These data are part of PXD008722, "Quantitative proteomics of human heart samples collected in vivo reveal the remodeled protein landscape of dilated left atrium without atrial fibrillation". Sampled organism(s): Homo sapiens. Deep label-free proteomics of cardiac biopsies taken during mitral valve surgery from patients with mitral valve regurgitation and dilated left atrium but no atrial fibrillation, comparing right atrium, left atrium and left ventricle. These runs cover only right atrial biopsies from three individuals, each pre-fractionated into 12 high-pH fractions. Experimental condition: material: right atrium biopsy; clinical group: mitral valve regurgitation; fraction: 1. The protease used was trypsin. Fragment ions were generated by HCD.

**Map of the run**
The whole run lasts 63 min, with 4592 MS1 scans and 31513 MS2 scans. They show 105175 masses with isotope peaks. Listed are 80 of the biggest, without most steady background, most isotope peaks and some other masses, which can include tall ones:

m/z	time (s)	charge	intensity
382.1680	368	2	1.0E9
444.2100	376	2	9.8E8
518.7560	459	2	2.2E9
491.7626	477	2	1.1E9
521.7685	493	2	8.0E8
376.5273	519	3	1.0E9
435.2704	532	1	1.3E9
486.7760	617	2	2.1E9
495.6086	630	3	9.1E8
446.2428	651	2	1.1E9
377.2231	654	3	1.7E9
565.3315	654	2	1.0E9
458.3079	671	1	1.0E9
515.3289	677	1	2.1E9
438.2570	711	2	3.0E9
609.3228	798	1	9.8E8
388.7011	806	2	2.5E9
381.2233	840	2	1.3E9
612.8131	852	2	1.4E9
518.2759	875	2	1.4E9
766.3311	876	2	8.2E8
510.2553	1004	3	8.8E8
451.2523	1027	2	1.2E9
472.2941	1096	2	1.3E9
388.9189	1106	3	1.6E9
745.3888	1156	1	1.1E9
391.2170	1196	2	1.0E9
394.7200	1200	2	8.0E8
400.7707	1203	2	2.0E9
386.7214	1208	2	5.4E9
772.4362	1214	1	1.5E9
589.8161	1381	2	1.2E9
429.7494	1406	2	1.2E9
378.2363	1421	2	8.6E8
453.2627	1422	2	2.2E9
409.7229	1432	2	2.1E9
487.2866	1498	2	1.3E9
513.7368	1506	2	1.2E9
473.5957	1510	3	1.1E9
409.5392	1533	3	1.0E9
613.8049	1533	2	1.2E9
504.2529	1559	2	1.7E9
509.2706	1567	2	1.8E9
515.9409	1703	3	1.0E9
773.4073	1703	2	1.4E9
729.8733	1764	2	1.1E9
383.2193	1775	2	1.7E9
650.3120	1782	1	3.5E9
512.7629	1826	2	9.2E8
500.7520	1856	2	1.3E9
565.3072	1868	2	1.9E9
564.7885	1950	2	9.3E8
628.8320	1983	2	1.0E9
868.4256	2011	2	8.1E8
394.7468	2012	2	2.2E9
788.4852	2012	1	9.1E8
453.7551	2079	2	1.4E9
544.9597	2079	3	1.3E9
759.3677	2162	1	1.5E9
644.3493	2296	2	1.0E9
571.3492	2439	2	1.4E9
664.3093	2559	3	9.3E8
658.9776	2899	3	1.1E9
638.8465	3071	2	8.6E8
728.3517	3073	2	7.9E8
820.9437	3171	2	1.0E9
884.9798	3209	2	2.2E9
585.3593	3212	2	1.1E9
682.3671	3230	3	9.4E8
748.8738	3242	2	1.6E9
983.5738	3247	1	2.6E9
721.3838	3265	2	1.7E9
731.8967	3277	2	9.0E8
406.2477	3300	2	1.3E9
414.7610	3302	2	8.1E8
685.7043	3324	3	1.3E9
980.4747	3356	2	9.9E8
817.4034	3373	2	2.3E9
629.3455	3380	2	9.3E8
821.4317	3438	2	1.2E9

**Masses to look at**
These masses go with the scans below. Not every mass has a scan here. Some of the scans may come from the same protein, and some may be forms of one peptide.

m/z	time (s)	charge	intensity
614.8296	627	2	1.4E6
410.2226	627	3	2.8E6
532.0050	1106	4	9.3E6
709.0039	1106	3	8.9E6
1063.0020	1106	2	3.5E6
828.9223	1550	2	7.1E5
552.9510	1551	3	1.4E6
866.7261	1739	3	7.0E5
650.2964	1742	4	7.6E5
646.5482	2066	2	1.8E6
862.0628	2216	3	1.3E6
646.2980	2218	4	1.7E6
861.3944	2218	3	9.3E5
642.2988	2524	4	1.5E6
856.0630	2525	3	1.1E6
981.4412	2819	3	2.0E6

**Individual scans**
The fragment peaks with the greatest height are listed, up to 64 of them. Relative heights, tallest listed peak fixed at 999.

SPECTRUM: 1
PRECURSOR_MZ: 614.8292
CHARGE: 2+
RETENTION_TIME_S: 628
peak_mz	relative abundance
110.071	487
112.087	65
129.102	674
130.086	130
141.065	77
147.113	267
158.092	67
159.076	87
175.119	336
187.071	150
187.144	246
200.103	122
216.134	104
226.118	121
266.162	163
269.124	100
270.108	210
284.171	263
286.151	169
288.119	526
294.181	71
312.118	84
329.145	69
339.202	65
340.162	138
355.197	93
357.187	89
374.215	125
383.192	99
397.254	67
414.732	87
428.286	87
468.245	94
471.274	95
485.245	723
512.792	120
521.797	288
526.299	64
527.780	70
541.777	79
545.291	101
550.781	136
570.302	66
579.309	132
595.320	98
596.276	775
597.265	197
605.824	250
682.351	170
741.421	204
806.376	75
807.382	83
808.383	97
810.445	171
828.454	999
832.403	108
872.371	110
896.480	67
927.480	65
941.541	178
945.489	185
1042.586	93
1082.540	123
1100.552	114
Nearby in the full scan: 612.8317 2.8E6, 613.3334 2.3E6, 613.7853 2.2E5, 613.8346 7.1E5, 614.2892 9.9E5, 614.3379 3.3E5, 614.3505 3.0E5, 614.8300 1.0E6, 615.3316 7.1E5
Proposed peptide: ADTISKSELHK
Estimated confidence: near certain
Ions assigned:
- 110.071: immonium H
- 129.102: y1-H2O+
- 130.086: y1-NH3+
- 147.113: y1+
- 159.076: a2+
- 187.071: b2+
- 216.134: SK internal
- 266.162: y2-H2O+
- 270.108: b3-H2O+
- 284.171: y2+
- 288.119: b3+
- 383.192: b4-H2O+
- 397.254: y3+
- 414.732: y7++
- 471.274: y8++
- 512.792: y9-H2O++
- 521.797: y9++
- 526.299: y4+
- 541.777: b10++
- 570.302: y10-H2O++
- 579.309: y10++
- 595.320: y5-H2O+
- 605.824: parent-H2O++
- 741.421: y6+
- 810.445: y7-H2O+
- 828.454: y7+
- 832.403: b8+
- 927.480: b9-H2O+
- 941.541: y8+
- 945.489: b9+
- 1042.586: y9+
- 1082.540: b10+

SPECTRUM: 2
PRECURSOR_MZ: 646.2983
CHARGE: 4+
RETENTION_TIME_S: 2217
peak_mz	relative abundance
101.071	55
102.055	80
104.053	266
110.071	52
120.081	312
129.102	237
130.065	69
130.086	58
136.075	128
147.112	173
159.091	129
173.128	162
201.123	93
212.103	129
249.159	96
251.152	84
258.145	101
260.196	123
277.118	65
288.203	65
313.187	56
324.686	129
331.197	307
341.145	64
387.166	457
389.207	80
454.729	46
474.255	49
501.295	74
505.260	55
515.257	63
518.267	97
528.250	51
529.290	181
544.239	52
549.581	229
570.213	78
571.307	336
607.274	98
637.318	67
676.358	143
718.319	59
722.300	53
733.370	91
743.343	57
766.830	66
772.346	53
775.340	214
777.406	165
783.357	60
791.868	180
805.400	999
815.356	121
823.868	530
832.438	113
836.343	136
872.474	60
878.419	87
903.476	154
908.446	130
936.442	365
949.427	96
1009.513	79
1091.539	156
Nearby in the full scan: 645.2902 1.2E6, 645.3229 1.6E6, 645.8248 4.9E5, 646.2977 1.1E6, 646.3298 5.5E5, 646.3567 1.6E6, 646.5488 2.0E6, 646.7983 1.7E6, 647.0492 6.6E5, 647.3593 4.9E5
Proposed peptide: LRC[Carbamidomethyl]VFEMPNENDKLNDM[Oxidation]EPSK
Estimated confidence: near certain
Ions assigned:
- 102.055: immonium E
- 104.053: immonium M
- 120.081: immonium F
- 129.102: y1-H2O+
- 130.086: y1-NH3+
- 147.112: y1+
- 212.103: PN internal
- 277.118: FE internal
- 313.187: y3-H2O+
- 331.197: y3+
- 341.145: PNE internal
- 501.295: a4+
- 529.290: b4+
- 549.581: y14+++
- 570.213: PNEND internal
- 607.274: y5+
- 676.358: b5+
- 718.319: y12++
- 722.300: y6+
- 743.343: y13-CH4SO++
- 766.830: y13-NH3++
- 772.346: y7-CH4SO+
- 775.340: y13++
- 777.406: a6+
- 791.868: y14-CH4SO++
- 805.400: b6+
- 815.356: y14-NH3++
- 823.868: y14++
- 836.343: y7+
- 908.446: a7+
- 936.442: b7+
- 949.427: y8+

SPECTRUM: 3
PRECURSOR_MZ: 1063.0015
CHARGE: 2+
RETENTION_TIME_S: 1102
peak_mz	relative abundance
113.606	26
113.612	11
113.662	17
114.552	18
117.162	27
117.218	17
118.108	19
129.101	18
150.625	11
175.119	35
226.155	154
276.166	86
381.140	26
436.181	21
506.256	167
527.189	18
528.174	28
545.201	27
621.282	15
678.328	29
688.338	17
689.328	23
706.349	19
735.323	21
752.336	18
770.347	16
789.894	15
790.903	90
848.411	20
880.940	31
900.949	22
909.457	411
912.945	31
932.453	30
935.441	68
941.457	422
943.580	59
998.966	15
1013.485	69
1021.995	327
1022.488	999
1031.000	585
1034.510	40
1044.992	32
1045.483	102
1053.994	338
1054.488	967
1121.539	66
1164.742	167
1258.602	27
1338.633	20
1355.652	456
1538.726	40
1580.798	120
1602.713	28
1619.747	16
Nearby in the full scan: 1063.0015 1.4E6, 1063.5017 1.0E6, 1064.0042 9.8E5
Proposed peptide: QDGPM[Oxidation]PKPHSVSLNDTETR
Estimated confidence: near certain
Ions assigned:
- 175.119: y1+
- 226.155: PK internal
- 276.166: y2+
- 381.140: b4-NH3+
- 506.256: y4+
- 527.189: b5-H2O+
- 528.174: b5-NH3+
- 545.201: b5+
- 621.282: y5+
- 678.328: y12++
- 706.349: b7-CH4SO+
- 735.323: y6+
- 752.336: b7-H2O+
- 770.347: b7+
- 790.903: y14++
- 848.411: y7+
- 909.457: y17-CH4SO++
- 912.945: y16++
- 932.453: y17-H2O++
- 935.441: y8+
- 941.457: y17++
- 998.966: y18++
- 1031.000: parent-CH4SO++
- 1034.510: y9+
- 1053.994: parent-H2O++
- 1054.488: parent-NH3++
- 1121.539: y10+
- 1258.602: y11+
- 1338.633: y12-NH3+
- 1355.652: y12+
- 1580.798: y14+
- 1602.713: b15-NH3+
- 1619.747: b15+

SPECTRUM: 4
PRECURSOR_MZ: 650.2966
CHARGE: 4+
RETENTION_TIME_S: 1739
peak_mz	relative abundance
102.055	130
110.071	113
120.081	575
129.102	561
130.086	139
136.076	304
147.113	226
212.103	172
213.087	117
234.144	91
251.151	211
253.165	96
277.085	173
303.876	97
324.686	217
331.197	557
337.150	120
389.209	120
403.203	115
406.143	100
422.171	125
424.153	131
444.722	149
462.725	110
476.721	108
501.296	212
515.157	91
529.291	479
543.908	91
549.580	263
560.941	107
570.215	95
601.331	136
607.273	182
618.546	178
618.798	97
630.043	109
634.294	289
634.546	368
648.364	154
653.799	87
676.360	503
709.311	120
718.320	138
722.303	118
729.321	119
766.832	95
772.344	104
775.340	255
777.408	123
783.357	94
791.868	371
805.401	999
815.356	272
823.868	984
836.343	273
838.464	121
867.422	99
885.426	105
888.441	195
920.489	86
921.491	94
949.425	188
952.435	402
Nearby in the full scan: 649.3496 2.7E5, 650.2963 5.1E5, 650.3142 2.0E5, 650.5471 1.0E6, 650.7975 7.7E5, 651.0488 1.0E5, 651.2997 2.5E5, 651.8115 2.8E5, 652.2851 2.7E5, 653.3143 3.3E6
Against scan 2, this peptide measures about 15.99 Da heavier. Recurring here: that scan's y5+, y6+, y7+, y8+, y12++, y13++, y14++ and y14+++. Moved by the same mass: that scan's b7+ to 952.435.
Proposed peptide: LRC[Carbamidomethyl]VFEM[Oxidation]PNENDKLNDM[Oxidation]EPSK
Estimated confidence: near certain
Ions assigned:
- 102.055: immonium E
- 120.081: immonium F
- 129.102: y1-H2O+
- 130.086: y1-NH3+
- 147.113: y1+
- 212.103: PN internal
- 234.144: y2+
- 253.165: b2-NH3+
- 277.085: EM[Oxidation] internal
- 331.197: y3+
- 403.203: b6++
- 406.143: FEM[Oxidation]-H2O internal
- 424.153: FEM[Oxidation] internal
- 476.721: b7++
- 501.296: a4+
- 529.291: b4+
- 549.580: y14+++
- 570.215: PNEND internal
- 607.273: y5+
- 634.294: parent-CH4SO++++
- 634.546: parent-CH4SO++++ isotope
- 648.364: a5+
- 653.799: y11++
- 676.360: b5+
- 709.311: y12-H2O++
- 718.320: y12++
- 722.303: y6+
- 766.832: y13-NH3++
- 772.344: y7-CH4SO+
- 775.340: y13++
- 777.408: a6+
- 791.868: y14-CH4SO++
- 805.401: b6+
- 815.356: y14-NH3++
- 823.868: y14++
- 836.343: y7+
- 885.426: y8-CH4SO+
- 888.441: b7-CH4SO+
- 949.425: y8+
- 952.435: b7+

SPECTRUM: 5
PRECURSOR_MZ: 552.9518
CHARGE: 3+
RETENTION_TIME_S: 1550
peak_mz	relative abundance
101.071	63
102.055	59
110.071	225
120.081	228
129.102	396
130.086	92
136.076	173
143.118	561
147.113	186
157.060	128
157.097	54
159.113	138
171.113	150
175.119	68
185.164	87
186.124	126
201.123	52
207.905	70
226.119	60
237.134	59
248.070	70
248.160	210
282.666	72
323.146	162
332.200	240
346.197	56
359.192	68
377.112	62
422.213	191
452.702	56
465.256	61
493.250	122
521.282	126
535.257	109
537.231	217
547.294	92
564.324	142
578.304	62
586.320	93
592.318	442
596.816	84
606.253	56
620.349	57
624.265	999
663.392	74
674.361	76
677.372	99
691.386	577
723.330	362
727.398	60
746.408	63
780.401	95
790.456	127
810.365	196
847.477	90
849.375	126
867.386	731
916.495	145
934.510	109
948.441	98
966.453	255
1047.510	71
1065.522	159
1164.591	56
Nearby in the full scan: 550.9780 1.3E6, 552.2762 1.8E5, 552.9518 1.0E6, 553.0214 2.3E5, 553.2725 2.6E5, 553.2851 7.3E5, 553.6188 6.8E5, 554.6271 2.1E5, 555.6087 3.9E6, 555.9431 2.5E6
Proposed peptide: GLANHVVVGSVSC[Carbamidomethyl]ETK
Estimated confidence: near certain
Ions assigned:
- 102.055: immonium E
- 110.071: immonium H
- 129.102: y1-H2O+
- 130.086: y1-NH3+
- 143.118: a2+
- 147.113: y1+
- 157.097: VG internal
- 171.113: b2+
- 237.134: HV internal
- 248.070: SC[Carbamidomethyl] internal
- 248.160: y2+
- 323.146: ANH internal
- 346.197: b7++
- 359.192: y3-H2O+
- 377.112: SC[Carbamidomethyl]E internal
- 422.213: ANHV internal
- 465.256: a5+
- 493.250: b5+
- 537.231: y4+
- 564.324: a6+
- 592.318: b6+
- 606.253: y5-H2O+
- 624.265: y5+
- 663.392: a7+
- 674.361: b7-NH3+
- 691.386: b7+
- 723.330: y6+
- 790.456: b8+
- 810.365: y7+
- 847.477: b9+
- 849.375: y8-H2O+
- 867.386: y8+
- 916.495: b10-H2O+
- 934.510: b10+
- 948.441: y9-H2O+
- 966.453: y9+
- 1047.510: y10-H2O+
- 1065.522: y10+
- 1164.591: y11+

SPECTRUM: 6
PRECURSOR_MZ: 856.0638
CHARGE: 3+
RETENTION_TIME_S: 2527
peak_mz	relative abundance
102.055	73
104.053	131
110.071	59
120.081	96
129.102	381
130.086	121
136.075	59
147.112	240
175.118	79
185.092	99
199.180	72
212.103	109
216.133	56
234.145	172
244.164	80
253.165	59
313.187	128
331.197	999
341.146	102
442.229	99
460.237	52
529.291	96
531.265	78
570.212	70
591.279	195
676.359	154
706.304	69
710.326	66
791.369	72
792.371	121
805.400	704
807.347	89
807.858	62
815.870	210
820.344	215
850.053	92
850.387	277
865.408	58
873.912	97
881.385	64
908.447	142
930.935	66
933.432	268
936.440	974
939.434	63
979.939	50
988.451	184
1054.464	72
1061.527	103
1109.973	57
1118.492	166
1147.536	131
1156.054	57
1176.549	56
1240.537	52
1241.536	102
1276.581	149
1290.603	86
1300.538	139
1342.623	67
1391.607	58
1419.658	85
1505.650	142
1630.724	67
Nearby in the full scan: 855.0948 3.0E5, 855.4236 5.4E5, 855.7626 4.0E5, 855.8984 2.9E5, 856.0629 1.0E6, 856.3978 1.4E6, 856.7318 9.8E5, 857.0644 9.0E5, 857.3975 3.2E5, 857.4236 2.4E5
Against scan 2, this peptide measures about 15.99 Da lighter. Recurring here: that scan's b4+, b5+, b6+, b7+, y1+ and y3+. Moved by the same mass, divided by the ion's charge: that scan's y5+ to 591.279, y6+ to 706.304, y7+ to 820.344, y8+ to 933.432, y12++ to 710.326.
Proposed peptide: LRC[Carbamidomethyl]VFEMPNENDKLNDMEPSK
Estimated confidence: near certain
Ions assigned:
- 102.055: immonium E
- 104.053: immonium M
- 120.081: immonium F
- 129.102: y1-H2O+
- 130.086: y1-NH3+
- 147.112: y1+
- 185.092: PS internal
- 212.103: PN internal
- 216.133: y2-H2O+
- 234.145: y2+
- 253.165: b2-NH3+
- 313.187: y3-H2O+
- 331.197: y3+
- 341.146: PNE internal
- 442.229: y4-H2O+
- 460.237: y4+
- 529.291: b4+
- 531.265: y9++
- 570.212: PNEND internal
- 591.279: y5+
- 676.359: b5+
- 706.304: y6+
- 710.326: y12++
- 805.400: b6+
- 807.347: y14-NH3++
- 815.870: y14++
- 820.344: y7+
- 850.053: parent-H2O+++
- 850.387: parent-NH3+++
- 865.408: b14-NH3++
- 873.912: b14++
- 881.385: y15++
- 908.447: a7+
- 930.935: b15++
- 933.432: y8+
- 936.440: b7+
- 979.939: b16-NH3++
- 988.451: b16++
- 1061.527: y9+
- 1109.973: b18-NH3++
- 1118.492: b18++
- 1147.536: b9+
- 1176.549: y10+
- 1276.581: b10+
- 1290.603: y11+
- 1505.650: b12+
- 1630.724: y14+

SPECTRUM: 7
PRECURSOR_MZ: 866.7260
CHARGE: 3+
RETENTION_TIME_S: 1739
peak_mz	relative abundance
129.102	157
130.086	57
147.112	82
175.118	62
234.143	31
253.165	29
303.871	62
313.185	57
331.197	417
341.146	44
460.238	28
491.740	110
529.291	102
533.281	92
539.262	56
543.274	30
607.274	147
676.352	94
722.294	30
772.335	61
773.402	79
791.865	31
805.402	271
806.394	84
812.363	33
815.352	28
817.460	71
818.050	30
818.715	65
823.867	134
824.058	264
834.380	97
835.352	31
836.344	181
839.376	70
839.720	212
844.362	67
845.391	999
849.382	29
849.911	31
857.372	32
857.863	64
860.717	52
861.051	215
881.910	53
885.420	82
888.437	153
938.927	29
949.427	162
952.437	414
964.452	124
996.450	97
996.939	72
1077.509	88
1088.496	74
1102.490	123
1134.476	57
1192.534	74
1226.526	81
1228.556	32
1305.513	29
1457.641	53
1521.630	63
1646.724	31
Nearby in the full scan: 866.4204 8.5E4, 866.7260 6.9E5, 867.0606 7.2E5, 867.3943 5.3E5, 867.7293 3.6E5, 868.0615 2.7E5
The same neutral mass as scan 4, at another charge and at about the same time. Recurring here: that scan's y1+, y2+, y3+, y5+, y6+, y7+, y8+ and y14++.
Proposed peptide: LRC[Carbamidomethyl]VFEM[Oxidation]PNENDKLNDM[Oxidation]EPSK
Estimated confidence: near certain
Ions assigned:
- 129.102: y1-H2O+
- 130.086: y1-NH3+
- 147.112: y1+
- 234.143: y2+
- 253.165: b2-NH3+
- 313.185: y3-H2O+
- 331.197: y3+
- 341.146: PNE internal
- 460.238: y4+
- 529.291: b4+
- 539.262: y9++
- 543.274: y5-CH4SO+
- 607.274: y5+
- 676.352: b5+
- 722.294: y6+
- 791.865: y14-CH4SO++
- 805.402: b6+
- 815.352: y14-NH3++
- 823.867: y14++
- 836.344: y7+
- 845.391: parent-CH4SO+++
- 860.717: parent-H2O+++
- 861.051: parent-NH3+++
- 881.910: b14++
- 888.437: b7-CH4SO+
- 938.927: b15++
- 949.427: y8+
- 952.437: b7+
- 996.450: b16++
- 1077.509: y9+
- 1134.476: b18++
- 1192.534: y10+
- 1226.526: b20++
- 1457.641: b12-CH4SO+
- 1521.630: b12+
- 1646.724: y14+

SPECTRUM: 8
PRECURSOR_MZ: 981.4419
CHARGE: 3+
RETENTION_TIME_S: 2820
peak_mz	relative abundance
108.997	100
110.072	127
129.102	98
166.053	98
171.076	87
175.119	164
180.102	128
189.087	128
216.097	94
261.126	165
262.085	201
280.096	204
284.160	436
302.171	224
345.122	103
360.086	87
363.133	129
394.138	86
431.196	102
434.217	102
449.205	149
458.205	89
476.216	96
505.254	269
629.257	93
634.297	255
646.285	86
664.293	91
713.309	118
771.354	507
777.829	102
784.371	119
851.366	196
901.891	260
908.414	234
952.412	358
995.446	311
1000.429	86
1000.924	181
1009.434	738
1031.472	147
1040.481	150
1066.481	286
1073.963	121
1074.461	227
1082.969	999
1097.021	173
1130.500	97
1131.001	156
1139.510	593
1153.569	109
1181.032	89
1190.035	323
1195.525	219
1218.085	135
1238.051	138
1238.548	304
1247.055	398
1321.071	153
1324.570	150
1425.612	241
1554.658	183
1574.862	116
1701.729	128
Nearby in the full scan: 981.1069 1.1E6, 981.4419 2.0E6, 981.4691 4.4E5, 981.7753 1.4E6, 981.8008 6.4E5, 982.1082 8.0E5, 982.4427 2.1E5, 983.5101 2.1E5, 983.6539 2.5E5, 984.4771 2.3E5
Proposed peptide: STLM[Oxidation]NTLFNTTFETEEASHHEAC[Carbamidomethyl]VR at M+1
Estimated confidence: near certain
Ions assigned:
- 110.072: immonium H
- 171.076: b2-H2O+
- 175.119: y1+
- 189.087: b2+
- 216.097: NT internal
- 261.126: LM[Oxidation] internal
- 262.085: M[Oxidation]N internal
- 284.160: b3-H2O+
- 302.171: b3+
- 345.122: M[Oxidation]NT-H2O internal
- 363.133: M[Oxidation]NT internal
- 431.196: b4-H2O+
- 434.217: y3+
- 449.205: b4+
- 476.216: TLM[Oxidation]N internal
- 505.254: y4+
- 634.297: y5+
- 646.285: b6-H2O+
- 664.293: b6+
- 713.309: y12++
- 771.354: y6+
- 777.829: y13++
- 851.366: y14++
- 901.891: y15++
- 908.414: y7+
- 952.412: y16++
- 995.446: y8+
- 1000.429: y17-H2O++
- 1000.924: y17-NH3++
- 1009.434: y17++
- 1066.481: y9+
- 1073.963: y18-H2O++
- 1074.461: y18-NH3++
- 1082.969: y18++
- 1130.500: y19-H2O++
- 1131.001: y19-NH3++
- 1139.510: y19++
- 1181.032: y20-H2O++
- 1190.035: y20++
- 1195.525: y10+
- 1238.051: y21-H2O++
- 1238.548: y21-NH3++
- 1247.055: y21++
- 1324.570: y11+
- 1425.612: y12+
- 1554.658: y13+
- 1701.729: y14+

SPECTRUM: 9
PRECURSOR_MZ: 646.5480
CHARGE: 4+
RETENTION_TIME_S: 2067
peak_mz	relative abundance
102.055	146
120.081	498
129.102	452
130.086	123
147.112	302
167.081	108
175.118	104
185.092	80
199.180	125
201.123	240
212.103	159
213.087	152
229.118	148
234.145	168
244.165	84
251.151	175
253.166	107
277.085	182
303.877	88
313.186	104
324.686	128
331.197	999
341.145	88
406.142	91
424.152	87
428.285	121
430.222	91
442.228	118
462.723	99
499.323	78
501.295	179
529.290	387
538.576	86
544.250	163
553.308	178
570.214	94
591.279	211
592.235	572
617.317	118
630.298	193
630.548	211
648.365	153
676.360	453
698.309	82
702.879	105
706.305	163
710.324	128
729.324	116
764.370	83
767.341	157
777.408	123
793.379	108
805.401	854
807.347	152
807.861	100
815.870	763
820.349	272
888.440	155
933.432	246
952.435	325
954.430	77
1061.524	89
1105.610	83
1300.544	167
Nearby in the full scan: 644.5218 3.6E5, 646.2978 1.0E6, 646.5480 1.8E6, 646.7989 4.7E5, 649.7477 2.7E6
Proposed peptide: LRC[Carbamidomethyl]VFEM[Oxidation]PNENDKLNDMEPSK at M+1
Estimated confidence: near certain
Ions assigned:
- 102.055: immonium E
- 120.081: immonium F
- 129.102: y1-H2O+
- 130.086: y1-NH3+
- 147.112: y1+
- 167.081: PS-H2O internal
- 185.092: PS internal
- 212.103: PN internal
- 234.145: y2+
- 253.166: b2-NH3+
- 277.085: EM[Oxidation] internal
- 313.186: y3-H2O+
- 331.197: y3+
- 341.145: PNE internal
- 406.142: FEM[Oxidation]-H2O internal
- 424.152: FEM[Oxidation] internal
- 430.222: b3+
- 442.228: y4-H2O+
- 501.295: a4+
- 529.290: b4+
- 544.250: y14+++
- 570.214: PNEND internal
- 591.279: y5+
- 630.298: parent-CH4SO++++
- 630.548: parent-CH4SO++++ isotope
- 648.365: a5+
- 676.360: b5+
- 698.309: PNENDK internal
- 706.305: y6+
- 710.324: y12++
- 767.341: y13++
- 777.408: a6+
- 805.401: b6+
- 815.870: y14++
- 820.349: y7+
- 888.440: b7-CH4SO+
- 933.432: y8+
- 952.435: b7+
- 1061.524: y9+

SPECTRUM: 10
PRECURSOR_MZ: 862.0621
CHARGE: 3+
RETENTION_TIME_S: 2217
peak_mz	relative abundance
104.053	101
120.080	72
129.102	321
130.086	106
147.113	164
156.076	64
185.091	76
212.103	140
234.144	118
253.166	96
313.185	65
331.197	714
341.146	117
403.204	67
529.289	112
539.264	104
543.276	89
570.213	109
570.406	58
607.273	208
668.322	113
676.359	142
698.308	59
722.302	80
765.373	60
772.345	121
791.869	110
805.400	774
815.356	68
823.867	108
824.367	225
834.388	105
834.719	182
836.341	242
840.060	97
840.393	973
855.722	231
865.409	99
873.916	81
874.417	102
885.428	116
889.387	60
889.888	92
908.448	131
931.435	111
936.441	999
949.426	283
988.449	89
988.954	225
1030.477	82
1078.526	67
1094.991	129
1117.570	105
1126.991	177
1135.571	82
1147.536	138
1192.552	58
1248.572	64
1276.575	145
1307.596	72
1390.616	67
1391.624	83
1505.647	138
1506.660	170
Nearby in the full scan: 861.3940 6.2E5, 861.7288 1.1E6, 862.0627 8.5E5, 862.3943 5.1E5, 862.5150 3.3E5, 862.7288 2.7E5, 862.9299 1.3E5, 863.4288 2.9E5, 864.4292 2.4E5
Proposed peptide: LRC[Carbamidomethyl]VFEMPNENDKLNDM[Oxidation]EPSK at M+2
Estimated confidence: near certain
Ions assigned:
- 104.053: immonium M
- 120.080: immonium F
- 129.102: y1-H2O+
- 130.086: y1-NH3+
- 147.113: y1+
- 185.091: PS internal
- 212.103: PN internal
- 234.144: y2+
- 253.166: b2-NH3+
- 313.185: y3-H2O+
- 331.197: y3+
- 341.146: PNE internal
- 403.204: b6++
- 529.289: b4+
- 539.264: y9++
- 543.276: y5-CH4SO+
- 570.213: PNEND internal
- 607.273: y5+
- 676.359: b5+
- 698.308: PNENDK internal
- 722.302: y6+
- 772.345: y7-CH4SO+
- 791.869: y14-CH4SO++
- 805.400: b6+
- 815.356: y14-NH3++
- 823.867: y14++
- 824.367: y14++ isotope
- 836.341: y7+
- 840.060: parent-CH4SO+++
- 840.393: parent-CH4SO+++ isotope
- 855.722: parent-NH3+++
- 865.409: b14-NH3++
- 873.916: b14++
- 874.417: b14++ isotope
- 885.428: y8-CH4SO+
- 889.387: y15++
- 889.888: y15++ isotope
- 908.448: a7+
- 936.441: b7+
- 949.426: y8+
- 988.449: b16++
- 988.954: b16++ isotope
- 1147.536: b9+
- 1192.552: y10+
- 1276.575: b10+
- 1390.616: b11+
- 1391.624: b11+ isotope
- 1505.647: b12+
- 1506.660: b12+ isotope

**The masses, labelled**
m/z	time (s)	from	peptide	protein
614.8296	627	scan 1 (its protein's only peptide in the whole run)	ADTISKSELHK	SEPTIN8 (rests on one peptide)
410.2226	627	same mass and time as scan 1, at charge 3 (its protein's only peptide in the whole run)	ADTISKSELHK	SEPTIN8 (rests on one peptide)
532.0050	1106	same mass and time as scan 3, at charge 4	QDGPM[Oxidation]PKPHSVSLNDTETR	VAPA
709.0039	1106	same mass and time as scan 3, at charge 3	QDGPM[Oxidation]PKPHSVSLNDTETR	VAPA
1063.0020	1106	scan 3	QDGPM[Oxidation]PKPHSVSLNDTETR	VAPA
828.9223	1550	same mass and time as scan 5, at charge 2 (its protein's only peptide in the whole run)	GLANHVVVGSVSC[Carbamidomethyl]ETK	RIPOR1 (rests on one peptide)
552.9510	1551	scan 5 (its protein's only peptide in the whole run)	GLANHVVVGSVSC[Carbamidomethyl]ETK	RIPOR1 (rests on one peptide)
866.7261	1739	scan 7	LRC[Carbamidomethyl]VFEM[Oxidation]PNENDKLNDM[Oxidation]EPSK	VAPA
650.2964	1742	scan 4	LRC[Carbamidomethyl]VFEM[Oxidation]PNENDKLNDM[Oxidation]EPSK	VAPA
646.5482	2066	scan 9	LRC[Carbamidomethyl]VFEM[Oxidation]PNENDKLNDMEPSK at M+1	VAPA
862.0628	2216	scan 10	LRC[Carbamidomethyl]VFEMPNENDKLNDM[Oxidation]EPSK at M+2	VAPA
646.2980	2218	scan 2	LRC[Carbamidomethyl]VFEMPNENDKLNDM[Oxidation]EPSK	VAPA
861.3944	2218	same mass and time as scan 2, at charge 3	LRC[Carbamidomethyl]VFEMPNENDKLNDM[Oxidation]EPSK	VAPA
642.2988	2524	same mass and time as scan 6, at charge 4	LRC[Carbamidomethyl]VFEMPNENDKLNDMEPSK	VAPA
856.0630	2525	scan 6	LRC[Carbamidomethyl]VFEMPNENDKLNDMEPSK	VAPA
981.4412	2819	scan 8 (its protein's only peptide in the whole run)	STLM[Oxidation]NTLFNTTFETEEASHHEAC[Carbamidomethyl]VR at M+1	SEPTIN8 (rests on one peptide)

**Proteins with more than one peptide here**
- Scans 1 and 8: 2 peptides of Septin-8 (SEPTIN8, Q92599). These scans cover residues 58-82 and 188-198 of its 483 residues.
- Scans 2, 3, 4, 6, 7, 9 and 10: 2 peptides of Vesicle-associated membrane protein-associated protein A (VAPA, Q9P0L0). These scans cover residues 126-146 and 155-173 of its 249 residues.